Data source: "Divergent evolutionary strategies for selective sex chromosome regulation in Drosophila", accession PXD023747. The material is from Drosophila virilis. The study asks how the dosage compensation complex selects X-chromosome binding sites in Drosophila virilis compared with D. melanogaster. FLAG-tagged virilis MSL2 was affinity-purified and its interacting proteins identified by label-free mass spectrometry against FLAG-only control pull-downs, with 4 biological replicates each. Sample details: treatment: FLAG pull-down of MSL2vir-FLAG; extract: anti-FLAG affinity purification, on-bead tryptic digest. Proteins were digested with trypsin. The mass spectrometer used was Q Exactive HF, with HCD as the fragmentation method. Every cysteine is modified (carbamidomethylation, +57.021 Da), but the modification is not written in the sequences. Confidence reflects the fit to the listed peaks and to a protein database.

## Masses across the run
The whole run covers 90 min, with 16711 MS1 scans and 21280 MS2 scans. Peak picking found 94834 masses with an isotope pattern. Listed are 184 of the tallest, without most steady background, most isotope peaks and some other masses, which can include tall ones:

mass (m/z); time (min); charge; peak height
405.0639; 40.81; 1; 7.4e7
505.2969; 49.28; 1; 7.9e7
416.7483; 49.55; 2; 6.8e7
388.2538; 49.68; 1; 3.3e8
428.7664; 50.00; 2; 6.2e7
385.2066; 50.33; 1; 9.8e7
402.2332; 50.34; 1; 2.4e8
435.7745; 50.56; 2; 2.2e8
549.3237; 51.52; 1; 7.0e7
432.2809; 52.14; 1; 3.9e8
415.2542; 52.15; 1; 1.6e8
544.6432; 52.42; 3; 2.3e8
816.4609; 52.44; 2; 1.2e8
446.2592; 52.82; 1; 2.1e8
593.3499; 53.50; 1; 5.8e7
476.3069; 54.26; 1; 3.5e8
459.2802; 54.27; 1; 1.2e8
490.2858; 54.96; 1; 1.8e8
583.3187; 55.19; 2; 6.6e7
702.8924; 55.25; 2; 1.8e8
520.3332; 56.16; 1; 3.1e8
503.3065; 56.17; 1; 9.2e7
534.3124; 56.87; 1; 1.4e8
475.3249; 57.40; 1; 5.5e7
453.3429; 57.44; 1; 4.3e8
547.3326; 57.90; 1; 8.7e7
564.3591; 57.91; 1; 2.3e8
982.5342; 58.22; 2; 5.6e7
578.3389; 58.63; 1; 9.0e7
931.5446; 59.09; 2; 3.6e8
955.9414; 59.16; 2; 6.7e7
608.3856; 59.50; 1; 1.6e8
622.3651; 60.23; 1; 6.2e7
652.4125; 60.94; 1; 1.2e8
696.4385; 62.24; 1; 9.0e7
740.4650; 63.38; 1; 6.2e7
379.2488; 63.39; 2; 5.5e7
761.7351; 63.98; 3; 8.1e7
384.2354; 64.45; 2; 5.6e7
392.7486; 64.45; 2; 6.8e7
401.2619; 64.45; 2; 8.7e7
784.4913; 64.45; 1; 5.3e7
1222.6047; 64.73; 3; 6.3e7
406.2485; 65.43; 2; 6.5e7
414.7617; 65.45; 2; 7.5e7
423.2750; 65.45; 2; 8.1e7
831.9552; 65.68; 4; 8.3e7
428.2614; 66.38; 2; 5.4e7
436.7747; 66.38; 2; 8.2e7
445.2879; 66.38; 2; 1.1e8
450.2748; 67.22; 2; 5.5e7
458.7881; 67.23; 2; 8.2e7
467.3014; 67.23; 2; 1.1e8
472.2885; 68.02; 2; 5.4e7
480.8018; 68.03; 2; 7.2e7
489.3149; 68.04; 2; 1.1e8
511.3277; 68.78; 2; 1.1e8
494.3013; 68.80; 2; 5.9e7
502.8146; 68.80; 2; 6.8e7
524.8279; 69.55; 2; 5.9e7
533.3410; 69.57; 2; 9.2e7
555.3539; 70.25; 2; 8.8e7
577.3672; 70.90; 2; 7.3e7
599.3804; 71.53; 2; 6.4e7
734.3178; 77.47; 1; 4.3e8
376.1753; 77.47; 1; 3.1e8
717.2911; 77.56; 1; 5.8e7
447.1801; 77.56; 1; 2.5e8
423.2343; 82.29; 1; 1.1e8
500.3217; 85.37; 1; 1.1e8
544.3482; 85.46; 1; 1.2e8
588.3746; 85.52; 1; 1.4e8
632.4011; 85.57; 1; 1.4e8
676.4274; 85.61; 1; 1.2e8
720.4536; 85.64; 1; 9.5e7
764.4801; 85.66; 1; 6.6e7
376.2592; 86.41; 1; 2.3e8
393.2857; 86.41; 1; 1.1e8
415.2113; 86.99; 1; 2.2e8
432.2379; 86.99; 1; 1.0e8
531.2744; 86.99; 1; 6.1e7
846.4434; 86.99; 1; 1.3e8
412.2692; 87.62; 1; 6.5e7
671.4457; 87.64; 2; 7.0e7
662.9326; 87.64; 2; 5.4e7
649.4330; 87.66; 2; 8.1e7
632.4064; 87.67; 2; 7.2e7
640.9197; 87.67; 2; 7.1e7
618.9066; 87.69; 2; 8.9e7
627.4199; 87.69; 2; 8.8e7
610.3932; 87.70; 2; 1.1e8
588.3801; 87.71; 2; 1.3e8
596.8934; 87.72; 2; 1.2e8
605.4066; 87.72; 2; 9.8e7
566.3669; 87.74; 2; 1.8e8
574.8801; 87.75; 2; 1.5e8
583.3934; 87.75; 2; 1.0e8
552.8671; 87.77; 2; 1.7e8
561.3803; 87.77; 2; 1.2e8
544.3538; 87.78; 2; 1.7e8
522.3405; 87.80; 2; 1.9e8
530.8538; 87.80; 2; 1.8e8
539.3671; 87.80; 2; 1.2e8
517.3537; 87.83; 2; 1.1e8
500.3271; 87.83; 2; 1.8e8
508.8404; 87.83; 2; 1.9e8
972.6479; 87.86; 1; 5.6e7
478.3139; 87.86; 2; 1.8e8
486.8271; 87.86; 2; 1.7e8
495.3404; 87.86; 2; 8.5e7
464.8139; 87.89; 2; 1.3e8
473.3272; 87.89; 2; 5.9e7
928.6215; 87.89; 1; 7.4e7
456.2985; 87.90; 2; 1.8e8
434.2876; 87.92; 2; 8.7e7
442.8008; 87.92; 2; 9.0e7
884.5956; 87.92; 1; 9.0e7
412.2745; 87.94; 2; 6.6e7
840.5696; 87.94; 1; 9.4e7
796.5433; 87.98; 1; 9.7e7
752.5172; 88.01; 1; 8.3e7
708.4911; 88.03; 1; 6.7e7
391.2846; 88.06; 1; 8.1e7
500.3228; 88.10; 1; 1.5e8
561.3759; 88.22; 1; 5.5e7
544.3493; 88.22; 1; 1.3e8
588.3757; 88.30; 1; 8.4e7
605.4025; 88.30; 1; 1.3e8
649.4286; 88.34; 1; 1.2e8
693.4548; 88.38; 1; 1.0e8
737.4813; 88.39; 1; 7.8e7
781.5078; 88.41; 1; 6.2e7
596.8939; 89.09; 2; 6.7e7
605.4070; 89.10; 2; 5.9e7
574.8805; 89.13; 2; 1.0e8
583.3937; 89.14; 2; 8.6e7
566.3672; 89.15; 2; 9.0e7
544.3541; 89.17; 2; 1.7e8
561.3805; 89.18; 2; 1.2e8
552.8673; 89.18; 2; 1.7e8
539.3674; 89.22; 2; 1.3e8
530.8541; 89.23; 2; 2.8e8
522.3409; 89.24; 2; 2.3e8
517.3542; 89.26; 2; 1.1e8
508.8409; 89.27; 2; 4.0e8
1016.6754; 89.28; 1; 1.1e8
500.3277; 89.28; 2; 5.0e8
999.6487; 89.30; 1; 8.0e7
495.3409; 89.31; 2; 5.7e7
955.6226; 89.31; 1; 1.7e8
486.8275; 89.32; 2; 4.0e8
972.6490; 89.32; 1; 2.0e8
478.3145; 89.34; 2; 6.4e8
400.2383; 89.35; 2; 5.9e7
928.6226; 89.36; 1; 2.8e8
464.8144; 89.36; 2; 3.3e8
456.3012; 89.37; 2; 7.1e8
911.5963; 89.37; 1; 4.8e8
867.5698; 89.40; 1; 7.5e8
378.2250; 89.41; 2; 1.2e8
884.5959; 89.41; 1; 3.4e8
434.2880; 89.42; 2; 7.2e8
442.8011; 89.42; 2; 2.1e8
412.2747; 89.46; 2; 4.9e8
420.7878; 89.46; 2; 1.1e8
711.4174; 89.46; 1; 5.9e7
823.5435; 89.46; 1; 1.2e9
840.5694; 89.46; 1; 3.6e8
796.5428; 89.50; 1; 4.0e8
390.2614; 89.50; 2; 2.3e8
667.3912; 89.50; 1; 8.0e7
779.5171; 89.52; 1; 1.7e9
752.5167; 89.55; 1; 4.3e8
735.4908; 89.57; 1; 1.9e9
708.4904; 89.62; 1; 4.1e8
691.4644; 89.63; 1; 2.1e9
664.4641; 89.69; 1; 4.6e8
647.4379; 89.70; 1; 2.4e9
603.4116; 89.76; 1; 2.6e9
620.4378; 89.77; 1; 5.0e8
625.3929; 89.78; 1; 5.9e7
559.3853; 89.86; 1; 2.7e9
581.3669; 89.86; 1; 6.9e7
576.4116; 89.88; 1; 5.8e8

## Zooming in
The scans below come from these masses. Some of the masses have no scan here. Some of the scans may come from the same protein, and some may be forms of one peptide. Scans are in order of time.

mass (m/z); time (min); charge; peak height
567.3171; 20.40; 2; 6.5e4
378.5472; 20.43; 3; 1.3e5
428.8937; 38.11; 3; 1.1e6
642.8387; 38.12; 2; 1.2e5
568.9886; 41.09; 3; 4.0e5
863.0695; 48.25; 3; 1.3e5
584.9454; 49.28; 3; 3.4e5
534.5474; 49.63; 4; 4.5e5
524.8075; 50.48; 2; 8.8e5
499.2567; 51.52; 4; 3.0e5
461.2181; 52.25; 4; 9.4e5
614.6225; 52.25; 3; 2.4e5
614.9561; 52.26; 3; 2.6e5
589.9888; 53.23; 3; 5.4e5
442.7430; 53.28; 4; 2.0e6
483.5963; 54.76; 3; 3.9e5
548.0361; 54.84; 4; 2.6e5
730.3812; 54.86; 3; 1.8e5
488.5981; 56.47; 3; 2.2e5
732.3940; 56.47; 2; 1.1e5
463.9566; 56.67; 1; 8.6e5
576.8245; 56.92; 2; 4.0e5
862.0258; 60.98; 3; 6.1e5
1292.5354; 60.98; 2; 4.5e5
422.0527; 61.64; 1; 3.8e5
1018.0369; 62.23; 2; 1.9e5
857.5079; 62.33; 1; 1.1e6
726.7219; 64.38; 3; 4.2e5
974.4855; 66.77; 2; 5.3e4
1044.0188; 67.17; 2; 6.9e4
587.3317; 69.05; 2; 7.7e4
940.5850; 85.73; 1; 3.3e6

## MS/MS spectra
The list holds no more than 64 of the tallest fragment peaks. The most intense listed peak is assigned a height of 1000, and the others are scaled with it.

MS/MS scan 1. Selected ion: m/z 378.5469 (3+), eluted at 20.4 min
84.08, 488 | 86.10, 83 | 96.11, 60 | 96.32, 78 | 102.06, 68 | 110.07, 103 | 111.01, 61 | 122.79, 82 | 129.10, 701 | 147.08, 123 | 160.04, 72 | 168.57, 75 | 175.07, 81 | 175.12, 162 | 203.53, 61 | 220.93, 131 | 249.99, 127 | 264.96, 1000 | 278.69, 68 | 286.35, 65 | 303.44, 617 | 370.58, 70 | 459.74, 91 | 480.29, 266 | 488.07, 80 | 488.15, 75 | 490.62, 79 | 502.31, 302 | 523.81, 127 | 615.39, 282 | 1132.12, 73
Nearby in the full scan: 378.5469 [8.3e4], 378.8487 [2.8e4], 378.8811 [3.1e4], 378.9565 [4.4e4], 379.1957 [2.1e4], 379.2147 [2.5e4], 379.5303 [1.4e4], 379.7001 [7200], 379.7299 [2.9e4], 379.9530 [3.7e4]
Hits:
1. SSDTKIAQKR	almost certain
Protein: Uncharacterized protein, isoform A (Dvir\GJ13096, B4LEZ0)
Ions assigned: 84.08 is imm K-NH3, 86.10 is imm L/I, 147.08 is a2, 175.07 is b2, 175.12 is y1, 480.29 is y8²⁺, 502.31 is y4, 523.81 is y9²⁺, 615.39 is y5

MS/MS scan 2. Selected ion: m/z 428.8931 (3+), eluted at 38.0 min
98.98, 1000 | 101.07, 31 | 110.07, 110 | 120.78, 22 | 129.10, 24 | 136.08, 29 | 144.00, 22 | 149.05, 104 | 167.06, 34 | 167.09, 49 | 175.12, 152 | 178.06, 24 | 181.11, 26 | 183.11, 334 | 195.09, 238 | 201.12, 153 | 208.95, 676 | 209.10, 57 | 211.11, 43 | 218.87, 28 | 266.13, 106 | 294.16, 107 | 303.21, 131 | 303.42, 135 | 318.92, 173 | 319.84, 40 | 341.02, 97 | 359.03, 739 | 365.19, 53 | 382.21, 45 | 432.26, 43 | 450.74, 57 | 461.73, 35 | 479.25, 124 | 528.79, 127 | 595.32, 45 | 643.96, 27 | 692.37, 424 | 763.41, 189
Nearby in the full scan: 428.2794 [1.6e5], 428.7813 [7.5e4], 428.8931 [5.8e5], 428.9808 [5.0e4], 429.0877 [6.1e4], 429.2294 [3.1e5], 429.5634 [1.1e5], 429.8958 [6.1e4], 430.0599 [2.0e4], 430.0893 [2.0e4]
Hits:
1. EVVGHAPYEKR	almost certain
Protein: 60S ribosomal protein L36 (Dvir\GJ14783, B4MEG0)
Ions assigned: 110.07 is imm H, 136.08 is imm Y, 175.12 is y1, 201.12 is a2, 211.11 is b2-H2O, 266.13 is int. GHA, 294.16 is int. VGH, 303.21 is y2, 319.84 is y8³⁺, 365.19 is int. VGHA, 382.21 is y6²⁺, 432.26 is y3, 450.74 is y7²⁺, 479.25 is y8²⁺, 528.79 is y9²⁺, 595.32 is y4, 692.37 is y5, 763.41 is y6

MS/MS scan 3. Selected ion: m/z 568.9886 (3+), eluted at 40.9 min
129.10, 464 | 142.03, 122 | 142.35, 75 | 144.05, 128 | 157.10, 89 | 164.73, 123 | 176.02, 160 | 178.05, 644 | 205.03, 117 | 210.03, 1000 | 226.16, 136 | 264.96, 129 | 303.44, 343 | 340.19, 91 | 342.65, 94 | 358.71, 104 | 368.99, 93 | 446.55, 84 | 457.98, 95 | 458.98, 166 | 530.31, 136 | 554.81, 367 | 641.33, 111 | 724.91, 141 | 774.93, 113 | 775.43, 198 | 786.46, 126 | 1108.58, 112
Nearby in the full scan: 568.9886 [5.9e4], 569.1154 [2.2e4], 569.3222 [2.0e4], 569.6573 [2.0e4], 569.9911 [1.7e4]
Hits:
1. GVTGGPKPPQKQGAGGIR	about even
Protein: Uncharacterized protein, isoform A (Dvir\GJ13096, B4LEZ0), if the peptide is right
Ions assigned: 129.10 is a2, 157.10 is b2, 530.31 is y6, 554.81 is y11²⁺, 774.93 is y16²⁺, 775.43 is y16²⁺ isotope, 786.46 is y8

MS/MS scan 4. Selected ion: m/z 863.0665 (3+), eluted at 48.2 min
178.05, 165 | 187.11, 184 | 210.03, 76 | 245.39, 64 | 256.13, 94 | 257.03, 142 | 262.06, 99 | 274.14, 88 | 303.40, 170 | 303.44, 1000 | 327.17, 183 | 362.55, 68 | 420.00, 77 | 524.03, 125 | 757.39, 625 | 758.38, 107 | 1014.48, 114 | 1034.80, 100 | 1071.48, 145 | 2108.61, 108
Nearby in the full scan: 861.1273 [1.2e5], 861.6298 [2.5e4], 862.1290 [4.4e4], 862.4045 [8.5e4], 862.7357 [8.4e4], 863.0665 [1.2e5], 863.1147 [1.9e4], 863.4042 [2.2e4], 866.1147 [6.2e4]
Hits:
1. SVSAVDGNEQLYHQQGDPQQAGEK isolated at M+2	about even
Protein: Lamin Dm0 (Dvir\GJ19583, B4LU12), if the peptide is right
Ions assigned: 187.11 is b2, 256.13 is b3-H2O, 274.14 is b3, 327.17 is b4-H2O, 757.39 is y7, 1071.48 is y19²⁺

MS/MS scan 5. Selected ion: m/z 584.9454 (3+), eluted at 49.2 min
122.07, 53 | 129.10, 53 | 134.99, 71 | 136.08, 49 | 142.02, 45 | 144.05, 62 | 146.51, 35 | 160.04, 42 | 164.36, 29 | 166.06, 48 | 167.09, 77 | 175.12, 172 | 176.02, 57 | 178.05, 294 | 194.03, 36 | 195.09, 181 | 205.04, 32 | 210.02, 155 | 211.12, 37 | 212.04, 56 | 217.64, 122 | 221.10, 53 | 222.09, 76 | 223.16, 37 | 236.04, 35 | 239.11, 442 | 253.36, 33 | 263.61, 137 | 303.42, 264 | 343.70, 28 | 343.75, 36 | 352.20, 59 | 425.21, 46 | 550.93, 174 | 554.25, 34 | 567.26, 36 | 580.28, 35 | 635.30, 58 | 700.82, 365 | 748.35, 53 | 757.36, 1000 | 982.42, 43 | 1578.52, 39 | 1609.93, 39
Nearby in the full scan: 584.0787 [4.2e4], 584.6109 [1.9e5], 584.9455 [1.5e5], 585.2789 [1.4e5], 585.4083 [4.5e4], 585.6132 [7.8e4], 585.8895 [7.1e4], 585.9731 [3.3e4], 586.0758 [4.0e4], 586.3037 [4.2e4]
Hits:
1. THLMMREGIEESYR isolated at M+1	highly likely
Protein: Uncharacterized protein, isoform A (Dvir\GJ13096, B4LEZ0)
Ions assigned: 136.08 is imm Y, 175.12 is y1, 211.12 is a2, 221.10 is b2-H2O, 239.11 is b2, 352.20 is b3, 425.21 is y3, 554.25 is y4, 635.30 is y10²⁺, 700.82 is y11²⁺, 748.35 is y12-H2O²⁺, 757.36 is y12²⁺

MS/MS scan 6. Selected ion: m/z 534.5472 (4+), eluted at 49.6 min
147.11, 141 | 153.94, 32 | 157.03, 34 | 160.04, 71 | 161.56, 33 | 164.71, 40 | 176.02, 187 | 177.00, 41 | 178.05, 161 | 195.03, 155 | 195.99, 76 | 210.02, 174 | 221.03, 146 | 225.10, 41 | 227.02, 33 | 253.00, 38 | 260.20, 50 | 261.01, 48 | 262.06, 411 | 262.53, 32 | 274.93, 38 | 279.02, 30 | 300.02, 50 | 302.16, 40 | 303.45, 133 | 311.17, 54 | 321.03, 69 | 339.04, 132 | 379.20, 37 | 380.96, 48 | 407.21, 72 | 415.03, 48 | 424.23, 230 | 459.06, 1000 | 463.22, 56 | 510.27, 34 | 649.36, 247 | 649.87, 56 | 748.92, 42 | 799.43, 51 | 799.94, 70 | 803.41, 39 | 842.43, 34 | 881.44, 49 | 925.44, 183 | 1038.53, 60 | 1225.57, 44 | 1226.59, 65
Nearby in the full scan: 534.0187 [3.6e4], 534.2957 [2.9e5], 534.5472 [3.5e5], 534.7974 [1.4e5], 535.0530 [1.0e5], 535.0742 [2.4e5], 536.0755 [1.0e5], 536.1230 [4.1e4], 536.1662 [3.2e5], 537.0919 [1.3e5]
Hits:
1. KASHITAQPEREANLDLIK isolated at M+1	highly likely
Protein: Ribosome biogenesis regulatory protein (Dvir\GJ12069, B4LH49)
Ions assigned: 147.11 is y1, 260.20 is y2, 311.17 is b6-NH3²⁺, 407.21 is b4-NH3, 424.23 is b4, 649.36 is y11²⁺, 799.43 is y14²⁺, 881.44 is b16²⁺

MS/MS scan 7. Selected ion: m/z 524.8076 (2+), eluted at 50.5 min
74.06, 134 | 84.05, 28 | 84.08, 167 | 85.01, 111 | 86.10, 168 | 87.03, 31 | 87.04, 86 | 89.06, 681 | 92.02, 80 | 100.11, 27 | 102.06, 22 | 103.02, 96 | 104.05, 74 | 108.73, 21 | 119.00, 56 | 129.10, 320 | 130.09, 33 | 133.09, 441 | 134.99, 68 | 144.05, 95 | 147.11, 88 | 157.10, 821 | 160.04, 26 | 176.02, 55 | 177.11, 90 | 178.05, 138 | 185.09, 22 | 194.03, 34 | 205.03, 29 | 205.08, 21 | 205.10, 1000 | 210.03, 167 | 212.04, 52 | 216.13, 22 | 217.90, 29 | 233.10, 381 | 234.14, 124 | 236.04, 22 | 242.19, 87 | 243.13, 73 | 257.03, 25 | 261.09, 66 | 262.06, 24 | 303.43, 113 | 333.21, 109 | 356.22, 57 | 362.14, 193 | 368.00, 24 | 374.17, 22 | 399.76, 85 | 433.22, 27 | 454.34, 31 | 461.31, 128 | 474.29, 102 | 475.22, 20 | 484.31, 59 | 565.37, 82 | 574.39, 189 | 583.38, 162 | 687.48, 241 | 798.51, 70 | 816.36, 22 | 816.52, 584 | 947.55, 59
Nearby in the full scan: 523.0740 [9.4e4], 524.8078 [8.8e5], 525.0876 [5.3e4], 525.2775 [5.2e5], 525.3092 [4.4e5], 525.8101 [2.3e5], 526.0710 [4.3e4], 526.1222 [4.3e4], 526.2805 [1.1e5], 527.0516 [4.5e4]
Hits:
1. TMELLKVSK	almost certain
Protein: 60S ribosomal protein L36 (Dvir\GJ14783, B4MEG0)
Ions assigned: 74.06 is a1, 84.05 is imm E-H2O, 84.08 is imm K-NH3, 86.10 is imm L/I, 102.06 is imm E, 104.05 is imm M, 129.10 is y1-H2O, 130.09 is y1-NH3, 147.11 is y1, 205.10 is a2, 216.13 is y2-H2O, 233.10 is b2, 234.14 is y2, 242.19 is int. LK, 243.13 is int. EL, 261.09 is int. ME, 333.21 is y3, 356.22 is int. ELL, 362.14 is b3, 374.17 is int. MEL, 399.76 is y7-H2O²⁺, 454.34 is int. LLKV, 461.31 is y4, 474.29 is y8²⁺, 475.22 is b4, 484.31 is int. ELLK, 574.39 is y5, 687.48 is y6, 798.51 is y7-H2O, 816.52 is y7, 947.55 is y8

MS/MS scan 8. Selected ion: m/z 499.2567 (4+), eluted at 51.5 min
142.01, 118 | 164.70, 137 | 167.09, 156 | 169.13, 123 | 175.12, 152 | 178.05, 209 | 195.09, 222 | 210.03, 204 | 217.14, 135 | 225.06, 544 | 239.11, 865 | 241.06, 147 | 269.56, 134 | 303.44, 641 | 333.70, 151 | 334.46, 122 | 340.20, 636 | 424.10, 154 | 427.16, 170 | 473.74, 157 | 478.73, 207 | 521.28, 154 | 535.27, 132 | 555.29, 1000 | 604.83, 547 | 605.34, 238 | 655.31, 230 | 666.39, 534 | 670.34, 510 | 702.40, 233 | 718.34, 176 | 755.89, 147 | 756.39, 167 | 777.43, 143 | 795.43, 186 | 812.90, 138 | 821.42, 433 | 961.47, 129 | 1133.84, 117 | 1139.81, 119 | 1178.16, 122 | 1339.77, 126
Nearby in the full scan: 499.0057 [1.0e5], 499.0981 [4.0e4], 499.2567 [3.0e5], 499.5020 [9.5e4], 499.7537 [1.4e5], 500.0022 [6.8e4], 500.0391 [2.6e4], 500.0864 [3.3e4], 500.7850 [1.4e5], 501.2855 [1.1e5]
Hits:
1. THLMMREGIEESYRLK isolated at M+1	highly likely
Protein: Uncharacterized protein, isoform A (Dvir\GJ13096, B4LEZ0)
Ions assigned: 239.11 is b2, 333.70 is y5²⁺, 473.74 is y15⁴⁺, 478.73 is b8²⁺, 535.27 is b9²⁺, 655.31 is b11-H2O²⁺, 666.39 is y5, 755.89 is y12²⁺, 756.39 is y12²⁺ isotope, 777.43 is y6-H2O, 795.43 is y6, 812.90 is y13-NH3²⁺, 821.42 is y13²⁺

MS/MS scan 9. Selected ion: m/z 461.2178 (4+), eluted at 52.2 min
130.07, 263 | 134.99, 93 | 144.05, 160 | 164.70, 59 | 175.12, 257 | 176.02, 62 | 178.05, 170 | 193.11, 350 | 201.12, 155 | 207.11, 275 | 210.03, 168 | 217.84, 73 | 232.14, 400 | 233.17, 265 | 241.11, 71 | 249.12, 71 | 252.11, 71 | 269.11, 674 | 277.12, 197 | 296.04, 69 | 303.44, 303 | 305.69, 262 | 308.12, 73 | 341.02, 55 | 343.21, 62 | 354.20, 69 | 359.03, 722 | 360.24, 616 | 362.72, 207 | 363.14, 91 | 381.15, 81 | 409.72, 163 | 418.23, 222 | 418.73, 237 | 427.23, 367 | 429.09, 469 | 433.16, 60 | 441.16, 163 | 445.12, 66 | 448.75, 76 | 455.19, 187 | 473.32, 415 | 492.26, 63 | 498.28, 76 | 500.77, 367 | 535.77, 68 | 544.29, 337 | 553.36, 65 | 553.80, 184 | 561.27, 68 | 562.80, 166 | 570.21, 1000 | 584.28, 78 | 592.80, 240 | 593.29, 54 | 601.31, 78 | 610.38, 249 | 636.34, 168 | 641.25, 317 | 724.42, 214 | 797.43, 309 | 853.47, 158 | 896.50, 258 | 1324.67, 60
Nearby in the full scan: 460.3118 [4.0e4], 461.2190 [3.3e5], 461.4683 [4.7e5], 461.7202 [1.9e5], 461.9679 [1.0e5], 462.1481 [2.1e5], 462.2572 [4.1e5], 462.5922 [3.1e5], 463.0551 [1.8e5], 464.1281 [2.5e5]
Hits:
1. HMWDANSFENHIKGR	almost certain
Protein: Uncharacterized protein, isoform A (Dvir\GJ13096, B4LEZ0)
Ions assigned: 175.12 is y1, 232.14 is y2, 241.11 is a2, 249.12 is int. FE-CO, 252.11 is int. NH, 269.11 is b2, 277.12 is int. FE, 305.69 is y5²⁺, 343.21 is y3-NH3, 354.20 is y6-NH3²⁺, 360.24 is y3, 362.72 is y6²⁺, 363.14 is int. ENH-H2O, 381.15 is int. ENH, 418.23 is y7-H2O²⁺, 418.73 is y7-NH3²⁺, 427.23 is y7²⁺, 433.16 is int. MWD, 455.19 is b3, 473.32 is y4, 492.26 is y8-NH3²⁺, 500.77 is y8²⁺, 535.77 is y9-NH3²⁺, 544.29 is y9²⁺, 570.21 is b4, 592.80 is y10-NH3²⁺, 601.31 is y10²⁺, 610.38 is y5, 641.25 is b5, 724.42 is y6, 853.47 is y7

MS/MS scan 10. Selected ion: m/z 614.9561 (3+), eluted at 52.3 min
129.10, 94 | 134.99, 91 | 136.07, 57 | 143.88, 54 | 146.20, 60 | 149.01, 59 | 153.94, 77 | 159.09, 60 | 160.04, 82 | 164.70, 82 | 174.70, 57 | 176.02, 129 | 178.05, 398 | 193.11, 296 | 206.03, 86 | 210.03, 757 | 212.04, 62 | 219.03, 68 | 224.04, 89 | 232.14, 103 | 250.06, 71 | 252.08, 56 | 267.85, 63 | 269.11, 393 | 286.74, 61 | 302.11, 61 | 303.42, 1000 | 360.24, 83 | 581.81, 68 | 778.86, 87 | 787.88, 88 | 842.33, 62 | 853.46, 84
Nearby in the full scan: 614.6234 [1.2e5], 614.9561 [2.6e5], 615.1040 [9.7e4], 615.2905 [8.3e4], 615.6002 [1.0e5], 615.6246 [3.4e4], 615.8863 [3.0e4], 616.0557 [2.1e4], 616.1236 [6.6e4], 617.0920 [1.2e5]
Hits:
1. HMWDANSFENHIKGR isolated at M+1	highly likely
Protein: Uncharacterized protein, isoform A (Dvir\GJ13096, B4LEZ0)
Ions assigned: 159.09 is imm W, 232.14 is y2, 269.11 is b2, 360.24 is y3, 778.86 is y13-NH3²⁺, 842.33 is b7, 853.46 is y7

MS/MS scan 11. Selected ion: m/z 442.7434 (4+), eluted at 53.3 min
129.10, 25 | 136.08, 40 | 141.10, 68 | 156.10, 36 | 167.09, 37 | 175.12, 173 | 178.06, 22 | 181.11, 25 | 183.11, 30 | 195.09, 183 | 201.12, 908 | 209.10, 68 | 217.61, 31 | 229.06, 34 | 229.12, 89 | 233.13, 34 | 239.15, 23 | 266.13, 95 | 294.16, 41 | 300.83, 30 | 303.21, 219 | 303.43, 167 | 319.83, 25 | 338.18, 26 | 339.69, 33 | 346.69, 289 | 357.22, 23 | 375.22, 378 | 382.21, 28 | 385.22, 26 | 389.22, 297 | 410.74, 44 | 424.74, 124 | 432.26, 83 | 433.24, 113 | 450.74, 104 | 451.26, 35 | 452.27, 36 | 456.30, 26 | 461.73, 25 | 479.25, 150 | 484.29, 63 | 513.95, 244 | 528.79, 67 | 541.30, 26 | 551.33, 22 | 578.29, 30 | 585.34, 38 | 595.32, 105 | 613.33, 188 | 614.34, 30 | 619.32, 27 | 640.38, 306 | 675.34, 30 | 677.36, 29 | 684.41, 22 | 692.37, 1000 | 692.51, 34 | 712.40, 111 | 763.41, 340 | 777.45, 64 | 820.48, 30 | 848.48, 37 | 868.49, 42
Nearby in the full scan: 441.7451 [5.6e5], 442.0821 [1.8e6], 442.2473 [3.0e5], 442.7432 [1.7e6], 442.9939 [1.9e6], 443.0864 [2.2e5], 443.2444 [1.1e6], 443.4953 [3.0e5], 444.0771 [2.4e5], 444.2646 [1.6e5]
Against scan 2, this peptide measures about 483.29 Da heavier. The peaks in common include that scan's y4, y5, y6, y6²⁺, y7²⁺, y8²⁺, y8³⁺ and y9²⁺.
Hits:
1. DLVREVVGHAPYEKR	almost certain
Protein: 60S ribosomal protein L36 (Dvir\GJ14783, B4MEG0)
Ions assigned: 136.08 is imm Y, 167.09 is int. GH-CO, 175.12 is y1, 181.11 is int. HA-CO, 195.09 is int. GH, 201.12 is a2, 209.10 is int. HA, 229.12 is b2, 266.13 is int. GHA, 294.16 is int. VGH, 300.83 is y7³⁺, 303.21 is y2, 319.83 is y8³⁺, 338.18 is y5-NH3²⁺, 346.69 is y5²⁺, 382.21 is y6²⁺, 432.26 is y3, 450.74 is y7²⁺, 456.30 is a4, 479.25 is y8²⁺, 484.29 is b4, 513.95 is y13³⁺, 528.79 is y9²⁺, 578.29 is y4-NH3, 585.34 is a5, 595.32 is y4, 613.33 is b5, 675.34 is y5-NH3, 692.37 is y5, 712.40 is b6, 763.41 is y6, 868.49 is b8

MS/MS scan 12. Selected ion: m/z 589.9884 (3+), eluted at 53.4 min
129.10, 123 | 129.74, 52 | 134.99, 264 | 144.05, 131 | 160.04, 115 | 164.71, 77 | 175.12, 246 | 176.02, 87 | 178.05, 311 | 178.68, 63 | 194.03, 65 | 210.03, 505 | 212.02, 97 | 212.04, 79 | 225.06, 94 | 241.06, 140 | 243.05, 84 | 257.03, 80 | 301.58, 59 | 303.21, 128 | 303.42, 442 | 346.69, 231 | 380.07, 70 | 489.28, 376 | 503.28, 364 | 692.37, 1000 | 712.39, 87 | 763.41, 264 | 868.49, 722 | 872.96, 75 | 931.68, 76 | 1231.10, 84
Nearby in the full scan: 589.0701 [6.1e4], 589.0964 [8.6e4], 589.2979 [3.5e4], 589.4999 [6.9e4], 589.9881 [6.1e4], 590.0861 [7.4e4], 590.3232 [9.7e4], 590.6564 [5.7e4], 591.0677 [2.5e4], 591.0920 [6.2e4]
The same neutral mass as scan 11, in a different charge state and at about the same time. Shared peaks include scan 11's b8, y1, y2, y5, y5²⁺ and y6.
Hits:
1. DLVREVVGHAPYEKR	highly likely
Protein: 60S ribosomal protein L36 (Dvir\GJ14783, B4MEG0)
Ions assigned: 175.12 is y1, 303.21 is y2, 346.69 is y5²⁺, 503.28 is b9²⁺, 692.37 is y5, 763.41 is y6, 868.49 is b8

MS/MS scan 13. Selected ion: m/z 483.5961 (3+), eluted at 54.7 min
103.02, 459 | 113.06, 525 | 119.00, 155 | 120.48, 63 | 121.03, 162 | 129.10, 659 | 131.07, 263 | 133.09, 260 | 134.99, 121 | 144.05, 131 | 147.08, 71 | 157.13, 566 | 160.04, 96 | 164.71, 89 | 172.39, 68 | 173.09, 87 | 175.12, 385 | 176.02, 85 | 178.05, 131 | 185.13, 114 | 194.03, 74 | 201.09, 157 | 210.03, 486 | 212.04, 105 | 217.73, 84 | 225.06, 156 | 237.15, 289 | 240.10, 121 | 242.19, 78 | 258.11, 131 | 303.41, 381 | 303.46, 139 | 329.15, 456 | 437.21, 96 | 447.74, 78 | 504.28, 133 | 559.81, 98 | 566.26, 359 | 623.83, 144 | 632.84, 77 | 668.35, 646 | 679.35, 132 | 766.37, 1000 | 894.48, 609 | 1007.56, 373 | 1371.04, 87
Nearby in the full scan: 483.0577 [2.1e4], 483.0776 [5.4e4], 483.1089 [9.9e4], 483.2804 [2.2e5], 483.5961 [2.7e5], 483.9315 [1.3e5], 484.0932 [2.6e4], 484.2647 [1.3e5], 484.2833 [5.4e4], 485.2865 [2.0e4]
Hits:
1. IAEQLKSIEFDR	almost certain
Protein: Uncharacterized protein, isoform A (Dvir\GJ13096, B4LEZ0)
Ions assigned: 157.13 is a2, 173.09 is int. AE-CO, 175.12 is y1, 185.13 is b2, 201.09 is int. AE, 240.10 is int. EQ-H2O, 242.19 is int. LK, 258.11 is int. EQ, 329.15 is int. AEQ, 437.21 is y3, 447.74 is y7²⁺, 504.28 is y8²⁺, 566.26 is y4, 623.83 is y10-H2O²⁺, 632.84 is y10²⁺, 668.35 is y11²⁺, 679.35 is y5, 766.37 is y6, 894.48 is y7, 1007.56 is y8

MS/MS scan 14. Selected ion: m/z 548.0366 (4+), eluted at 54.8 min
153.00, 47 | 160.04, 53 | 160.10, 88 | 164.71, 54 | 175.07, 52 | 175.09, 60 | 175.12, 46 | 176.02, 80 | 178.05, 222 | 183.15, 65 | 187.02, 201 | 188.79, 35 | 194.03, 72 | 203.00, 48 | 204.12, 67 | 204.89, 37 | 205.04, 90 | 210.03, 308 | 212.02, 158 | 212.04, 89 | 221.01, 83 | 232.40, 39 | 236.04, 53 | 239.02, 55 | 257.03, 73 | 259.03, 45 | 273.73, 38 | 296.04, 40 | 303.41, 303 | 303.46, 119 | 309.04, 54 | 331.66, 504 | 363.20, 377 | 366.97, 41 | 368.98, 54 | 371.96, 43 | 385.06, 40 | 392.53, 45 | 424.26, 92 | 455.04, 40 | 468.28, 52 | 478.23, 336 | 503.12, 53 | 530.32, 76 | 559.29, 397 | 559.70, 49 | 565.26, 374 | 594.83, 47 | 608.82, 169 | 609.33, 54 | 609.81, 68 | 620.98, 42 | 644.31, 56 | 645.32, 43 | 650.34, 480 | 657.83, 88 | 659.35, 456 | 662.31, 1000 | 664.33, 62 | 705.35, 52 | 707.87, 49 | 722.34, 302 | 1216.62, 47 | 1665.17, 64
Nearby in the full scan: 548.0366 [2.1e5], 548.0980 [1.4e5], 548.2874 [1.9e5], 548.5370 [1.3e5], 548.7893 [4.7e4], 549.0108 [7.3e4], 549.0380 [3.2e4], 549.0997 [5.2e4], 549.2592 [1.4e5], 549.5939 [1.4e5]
Hits:
1. SSMKIGRIEDVTPIPSDSTR	almost certain
Protein: 40S ribosomal protein S14a (Dvir\GJ18661, B4M2G0)
Ions assigned: 175.07 is b2, 175.12 is y1, 331.66 is y6²⁺, 363.20 is y3, 478.23 is y4, 559.29 is b10²⁺, 565.26 is y5, 608.82 is b11²⁺, 650.34 is b12-H2O²⁺, 659.35 is b12²⁺, 662.31 is y6, 707.87 is b13²⁺

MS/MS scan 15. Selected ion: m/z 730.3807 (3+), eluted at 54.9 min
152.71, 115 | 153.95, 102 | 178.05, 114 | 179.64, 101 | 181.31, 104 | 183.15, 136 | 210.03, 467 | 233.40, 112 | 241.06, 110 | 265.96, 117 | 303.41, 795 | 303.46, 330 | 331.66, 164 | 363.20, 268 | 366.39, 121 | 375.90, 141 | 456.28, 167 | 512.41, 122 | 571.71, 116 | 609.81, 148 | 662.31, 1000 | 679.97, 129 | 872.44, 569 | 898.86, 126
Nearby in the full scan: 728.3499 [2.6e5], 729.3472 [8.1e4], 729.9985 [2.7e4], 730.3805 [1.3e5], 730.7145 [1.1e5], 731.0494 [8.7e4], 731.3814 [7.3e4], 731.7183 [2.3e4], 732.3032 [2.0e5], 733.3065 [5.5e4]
Same neutral mass as scan 14, at another charge and at about the same time. Recurring here: scan 14's y3, y6 and y6²⁺.
Hits:
1. SSMKIGRIEDVTPIPSDSTR	about even
Protein: 40S ribosomal protein S14a (Dvir\GJ18661, B4M2G0), if the peptide is right
Ions assigned: 331.66 is y6²⁺, 363.20 is y3, 662.31 is y6, 872.44 is y8

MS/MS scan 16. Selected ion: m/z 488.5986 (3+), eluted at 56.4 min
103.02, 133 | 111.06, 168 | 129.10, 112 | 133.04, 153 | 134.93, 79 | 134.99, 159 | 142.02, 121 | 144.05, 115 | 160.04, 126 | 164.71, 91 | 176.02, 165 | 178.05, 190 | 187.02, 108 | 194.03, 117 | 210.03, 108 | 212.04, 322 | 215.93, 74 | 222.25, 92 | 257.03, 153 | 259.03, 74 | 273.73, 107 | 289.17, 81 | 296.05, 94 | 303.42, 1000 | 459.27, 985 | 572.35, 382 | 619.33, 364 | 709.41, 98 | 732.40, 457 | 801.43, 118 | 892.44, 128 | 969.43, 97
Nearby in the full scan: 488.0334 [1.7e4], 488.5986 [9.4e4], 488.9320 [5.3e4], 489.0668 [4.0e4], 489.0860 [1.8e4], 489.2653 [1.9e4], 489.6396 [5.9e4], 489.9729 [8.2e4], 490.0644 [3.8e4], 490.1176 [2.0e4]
Hits:
1. AVRYELCIGLNR	highly likely
Protein: 60S ribosomal protein L36 (Dvir\GJ14783, B4MEG0)
Ions assigned: 133.04 is imm C(cam), 289.17 is y2, 459.27 is y4, 572.35 is y5, 619.33 is b5, 732.40 is b6, 892.44 is b7

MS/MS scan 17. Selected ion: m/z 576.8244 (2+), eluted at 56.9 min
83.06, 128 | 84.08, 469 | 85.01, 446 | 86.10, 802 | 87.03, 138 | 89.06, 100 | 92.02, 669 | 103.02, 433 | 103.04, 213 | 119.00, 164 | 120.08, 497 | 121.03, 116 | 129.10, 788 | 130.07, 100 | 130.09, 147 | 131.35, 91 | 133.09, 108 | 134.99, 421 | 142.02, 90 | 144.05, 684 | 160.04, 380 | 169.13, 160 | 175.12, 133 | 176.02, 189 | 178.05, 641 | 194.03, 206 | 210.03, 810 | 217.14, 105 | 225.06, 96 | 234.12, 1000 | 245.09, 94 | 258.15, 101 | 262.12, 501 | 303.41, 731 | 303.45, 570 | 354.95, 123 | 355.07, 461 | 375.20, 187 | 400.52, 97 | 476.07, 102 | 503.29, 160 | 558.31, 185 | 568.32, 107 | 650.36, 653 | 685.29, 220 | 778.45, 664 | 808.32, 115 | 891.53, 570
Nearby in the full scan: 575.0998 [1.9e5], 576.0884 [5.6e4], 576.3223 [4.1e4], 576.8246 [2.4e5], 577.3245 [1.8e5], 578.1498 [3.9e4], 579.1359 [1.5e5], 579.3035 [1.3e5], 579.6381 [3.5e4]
Hits:
1. NFLKFINEK	highly likely
Protein: Uncharacterized protein, isoform A (Dvir\GJ13096, B4LEZ0)
Ions assigned: 84.08 is imm K-NH3, 86.10 is imm L/I, 120.08 is imm F, 129.10 is y1-H2O, 130.09 is y1-NH3, 234.12 is a2, 245.09 is b2-NH3, 258.15 is y2-H2O, 262.12 is b2, 375.20 is b3, 503.29 is b4, 568.32 is precursor-NH3²⁺, 650.36 is b5, 778.45 is y6, 891.53 is y7

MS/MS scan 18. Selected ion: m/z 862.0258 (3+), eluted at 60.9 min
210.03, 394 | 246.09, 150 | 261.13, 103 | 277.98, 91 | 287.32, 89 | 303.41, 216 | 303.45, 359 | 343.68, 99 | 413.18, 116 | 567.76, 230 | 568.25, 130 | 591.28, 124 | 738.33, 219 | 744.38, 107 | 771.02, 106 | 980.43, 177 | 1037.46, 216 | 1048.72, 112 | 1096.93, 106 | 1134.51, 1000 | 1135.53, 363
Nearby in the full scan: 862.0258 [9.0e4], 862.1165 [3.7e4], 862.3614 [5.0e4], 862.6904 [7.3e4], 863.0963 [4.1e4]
Hits:
1. MGGMNMSPWESQNPGGGQFGNNMR	highly likely
Protein: Uncharacterized protein, isoform A (Dvir\GJ13096, B4LEZ0)
Ions assigned: 246.09 is b3, 413.18 is int. PWE, 567.76 is y11²⁺, 591.28 is y5, 738.33 is y6, 980.43 is y9, 1037.46 is y10, 1134.51 is y11

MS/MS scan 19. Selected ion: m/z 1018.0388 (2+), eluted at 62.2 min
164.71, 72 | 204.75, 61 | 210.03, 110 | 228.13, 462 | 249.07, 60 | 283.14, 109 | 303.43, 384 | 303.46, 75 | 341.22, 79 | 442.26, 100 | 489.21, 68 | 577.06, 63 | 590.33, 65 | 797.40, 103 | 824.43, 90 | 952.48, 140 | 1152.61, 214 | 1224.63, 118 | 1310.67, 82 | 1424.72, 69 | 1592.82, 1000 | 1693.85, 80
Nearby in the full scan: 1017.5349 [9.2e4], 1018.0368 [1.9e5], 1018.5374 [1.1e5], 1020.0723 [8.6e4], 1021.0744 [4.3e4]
Hits:
1. LNITPANSATVQSFSQSLR isolated at M+1	almost certain
Protein: Lamin Dm0 (Dvir\GJ19583, B4LU12)
Ions assigned: 228.13 is b2, 283.14 is int. PAN, 341.22 is b3, 442.26 is b4, 590.33 is y5, 824.43 is y7, 952.48 is y8, 1152.61 is y10, 1310.67 is y12, 1424.72 is y13, 1592.82 is y15, 1693.85 is y16

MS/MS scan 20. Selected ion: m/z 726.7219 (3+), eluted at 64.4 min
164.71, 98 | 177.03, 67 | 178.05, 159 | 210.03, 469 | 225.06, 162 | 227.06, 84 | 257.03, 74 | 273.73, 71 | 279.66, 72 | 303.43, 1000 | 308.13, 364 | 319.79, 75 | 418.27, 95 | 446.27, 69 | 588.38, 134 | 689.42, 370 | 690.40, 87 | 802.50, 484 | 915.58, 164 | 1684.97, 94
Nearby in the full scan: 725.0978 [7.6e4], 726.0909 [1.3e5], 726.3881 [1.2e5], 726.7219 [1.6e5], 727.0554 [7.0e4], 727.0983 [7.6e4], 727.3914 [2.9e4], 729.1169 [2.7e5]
Hits:
1. SGYLGPEAASSNQLLTAVTVAK isolated at M+1	highly likely
Protein: Ribosome biogenesis regulatory protein (Dvir\GJ12069, B4LH49)
Ions assigned: 308.13 is b3, 418.27 is y4, 588.38 is y6, 689.42 is y7, 802.50 is y8, 915.58 is y9

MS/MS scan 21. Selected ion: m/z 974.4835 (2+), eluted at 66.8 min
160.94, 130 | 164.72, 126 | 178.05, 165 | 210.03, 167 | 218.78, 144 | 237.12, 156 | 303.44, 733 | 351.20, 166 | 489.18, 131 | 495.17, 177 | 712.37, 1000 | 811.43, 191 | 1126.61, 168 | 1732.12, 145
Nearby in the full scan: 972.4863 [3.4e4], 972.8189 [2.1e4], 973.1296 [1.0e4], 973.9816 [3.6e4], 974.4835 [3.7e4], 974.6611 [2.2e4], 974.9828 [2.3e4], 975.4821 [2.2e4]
Hits:
1. TYDDVLDKWVPTYGFK isolated at M+1	highly likely
Protein: Ribosome biogenesis regulatory protein (Dvir\GJ12069, B4LH49)
Ions assigned: 237.12 is a2, 351.20 is y3, 495.17 is b4, 712.37 is y6, 811.43 is y7

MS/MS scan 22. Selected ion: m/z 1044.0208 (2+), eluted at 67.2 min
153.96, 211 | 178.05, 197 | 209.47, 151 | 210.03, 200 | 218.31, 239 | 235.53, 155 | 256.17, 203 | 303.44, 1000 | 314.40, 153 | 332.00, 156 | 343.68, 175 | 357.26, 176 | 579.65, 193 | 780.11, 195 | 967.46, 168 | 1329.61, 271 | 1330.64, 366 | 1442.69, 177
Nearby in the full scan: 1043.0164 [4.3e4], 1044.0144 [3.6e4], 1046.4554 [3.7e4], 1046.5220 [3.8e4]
Hits:
1. IAAMQQLQSFSTQMPFTR isolated at M+2	about even
Protein: Uncharacterized protein, isoform A (Dvir\GJ21580, B4LK40), if the peptide is right
Ions assigned: 256.17 is b3, 967.46 is y8, 1329.61 is y11, 1442.69 is y12

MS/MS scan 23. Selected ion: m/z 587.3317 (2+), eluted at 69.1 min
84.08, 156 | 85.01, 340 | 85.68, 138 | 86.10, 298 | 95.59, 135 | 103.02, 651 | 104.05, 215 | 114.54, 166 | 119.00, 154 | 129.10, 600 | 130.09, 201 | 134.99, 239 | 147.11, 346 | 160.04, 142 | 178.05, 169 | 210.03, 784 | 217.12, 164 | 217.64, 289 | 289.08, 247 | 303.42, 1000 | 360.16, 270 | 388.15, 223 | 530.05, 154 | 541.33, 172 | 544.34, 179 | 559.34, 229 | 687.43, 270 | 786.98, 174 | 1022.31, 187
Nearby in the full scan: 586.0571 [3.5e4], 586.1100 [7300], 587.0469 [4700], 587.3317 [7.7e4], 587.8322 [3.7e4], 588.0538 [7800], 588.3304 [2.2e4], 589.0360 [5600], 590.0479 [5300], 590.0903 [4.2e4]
Hits:
1. (ac)-MDVVKAVLEK	almost certain
Protein: Ribosome biogenesis regulatory protein (Dvir\GJ12069, B4LH49)
Ions assigned: 84.08 is imm K-NH3, 86.10 is imm L/I, 104.05 is imm M, 129.10 is y1-H2O, 130.09 is y1-NH3, 147.11 is y1, 289.08 is b2, 360.16 is a3, 388.15 is b3, 541.33 is y5-H2O, 559.34 is y5

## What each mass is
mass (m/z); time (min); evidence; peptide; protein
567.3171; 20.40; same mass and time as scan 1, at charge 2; SSDTKIAQKR; Uncharacterized protein, isoform A (B4LEZ0)
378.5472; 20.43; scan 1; SSDTKIAQKR; Uncharacterized protein, isoform A (B4LEZ0)
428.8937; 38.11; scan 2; EVVGHAPYEKR; 60S ribosomal protein L36 (B4MEG0)
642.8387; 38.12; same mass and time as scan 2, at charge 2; EVVGHAPYEKR; 60S ribosomal protein L36 (B4MEG0)
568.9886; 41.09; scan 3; GVTGGPKPPQKQGAGGIR (uncertain); Uncharacterized protein, isoform A (B4LEZ0), if the peptide is right
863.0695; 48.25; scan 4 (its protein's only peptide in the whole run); SVSAVDGNEQLYHQQGDPQQAGEK isolated at M+2 (uncertain); Lamin Dm0 (B4LU12), if the peptide is right (rests on one peptide)
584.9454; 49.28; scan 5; THLMMREGIEESYR isolated at M+1; Uncharacterized protein, isoform A (B4LEZ0)
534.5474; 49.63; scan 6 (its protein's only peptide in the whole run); KASHITAQPEREANLDLIK isolated at M+1; Ribosome biogenesis regulatory protein (B4LH49) (rests on one peptide)
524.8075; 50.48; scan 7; TMELLKVSK; 60S ribosomal protein L36 (B4MEG0)
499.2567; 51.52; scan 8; THLMMREGIEESYRLK isolated at M+1; Uncharacterized protein, isoform A (B4LEZ0)
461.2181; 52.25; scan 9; HMWDANSFENHIKGR; Uncharacterized protein, isoform A (B4LEZ0)
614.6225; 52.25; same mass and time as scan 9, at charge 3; HMWDANSFENHIKGR; Uncharacterized protein, isoform A (B4LEZ0)
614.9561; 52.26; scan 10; HMWDANSFENHIKGR isolated at M+1; Uncharacterized protein, isoform A (B4LEZ0)
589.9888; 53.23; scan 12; DLVREVVGHAPYEKR; 60S ribosomal protein L36 (B4MEG0)
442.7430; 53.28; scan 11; DLVREVVGHAPYEKR; 60S ribosomal protein L36 (B4MEG0)
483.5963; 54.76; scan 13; IAEQLKSIEFDR; Uncharacterized protein, isoform A (B4LEZ0)
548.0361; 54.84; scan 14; SSMKIGRIEDVTPIPSDSTR; 40S ribosomal protein S14a (B4M2G0)
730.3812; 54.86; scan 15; SSMKIGRIEDVTPIPSDSTR (uncertain); 40S ribosomal protein S14a (B4M2G0), if the peptide is right
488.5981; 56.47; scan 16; AVRYELCIGLNR; 60S ribosomal protein L36 (B4MEG0)
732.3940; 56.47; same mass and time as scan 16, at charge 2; AVRYELCIGLNR; 60S ribosomal protein L36 (B4MEG0)
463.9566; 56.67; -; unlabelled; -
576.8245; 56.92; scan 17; NFLKFINEK; Uncharacterized protein, isoform A (B4LEZ0)
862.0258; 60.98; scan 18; MGGMNMSPWESQNPGGGQFGNNMR; Uncharacterized protein, isoform A (B4LEZ0)
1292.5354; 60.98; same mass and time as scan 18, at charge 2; MGGMNMSPWESQNPGGGQFGNNMR; Uncharacterized protein, isoform A (B4LEZ0)
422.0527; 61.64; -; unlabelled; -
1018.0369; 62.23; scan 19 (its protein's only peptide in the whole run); LNITPANSATVQSFSQSLR isolated at M+1; Lamin Dm0 (B4LU12) (rests on one peptide)
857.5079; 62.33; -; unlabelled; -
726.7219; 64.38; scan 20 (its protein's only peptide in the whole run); SGYLGPEAASSNQLLTAVTVAK isolated at M+1; Ribosome biogenesis regulatory protein (B4LH49) (rests on one peptide)
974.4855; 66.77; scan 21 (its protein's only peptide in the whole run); TYDDVLDKWVPTYGFK isolated at M+1; Ribosome biogenesis regulatory protein (B4LH49) (rests on one peptide)
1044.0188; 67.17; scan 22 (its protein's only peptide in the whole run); IAAMQQLQSFSTQMPFTR isolated at M+2 (uncertain); Uncharacterized protein, isoform A (B4LK40), if the peptide is right (rests on one peptide)
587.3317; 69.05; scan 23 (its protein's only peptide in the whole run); (ac)-MDVVKAVLEK; Ribosome biogenesis regulatory protein (B4LH49) (rests on one peptide)
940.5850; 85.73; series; probably an ethoxylated polymer, in a series 44.026 Da apart in neutral mass; -

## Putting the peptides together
- Scans 1, 5, 8, 9, 10, 13, 17 and 18: 7 peptides of Uncharacterized protein, isoform A (Dvir\GJ13096, B4LEZ0). These scans cover residues 58-81, 228-258, 268-279 and 516-534 of its 723 residues. Scan 3 may belong here too.
- Scans 2, 7, 11, 12 and 16: 4 peptides of 60S ribosomal protein L36 (Dvir\GJ14783, B4MEG0). These scans cover residues 2-13 and 52-75 of its 115 residues.
- Scans 6, 20, 21 and 23: 4 peptides of Ribosome biogenesis regulatory protein (Dvir\GJ12069, B4LH49). These scans cover residues 1-10, 128-143, 201-222 and 256-274 of its 347 residues.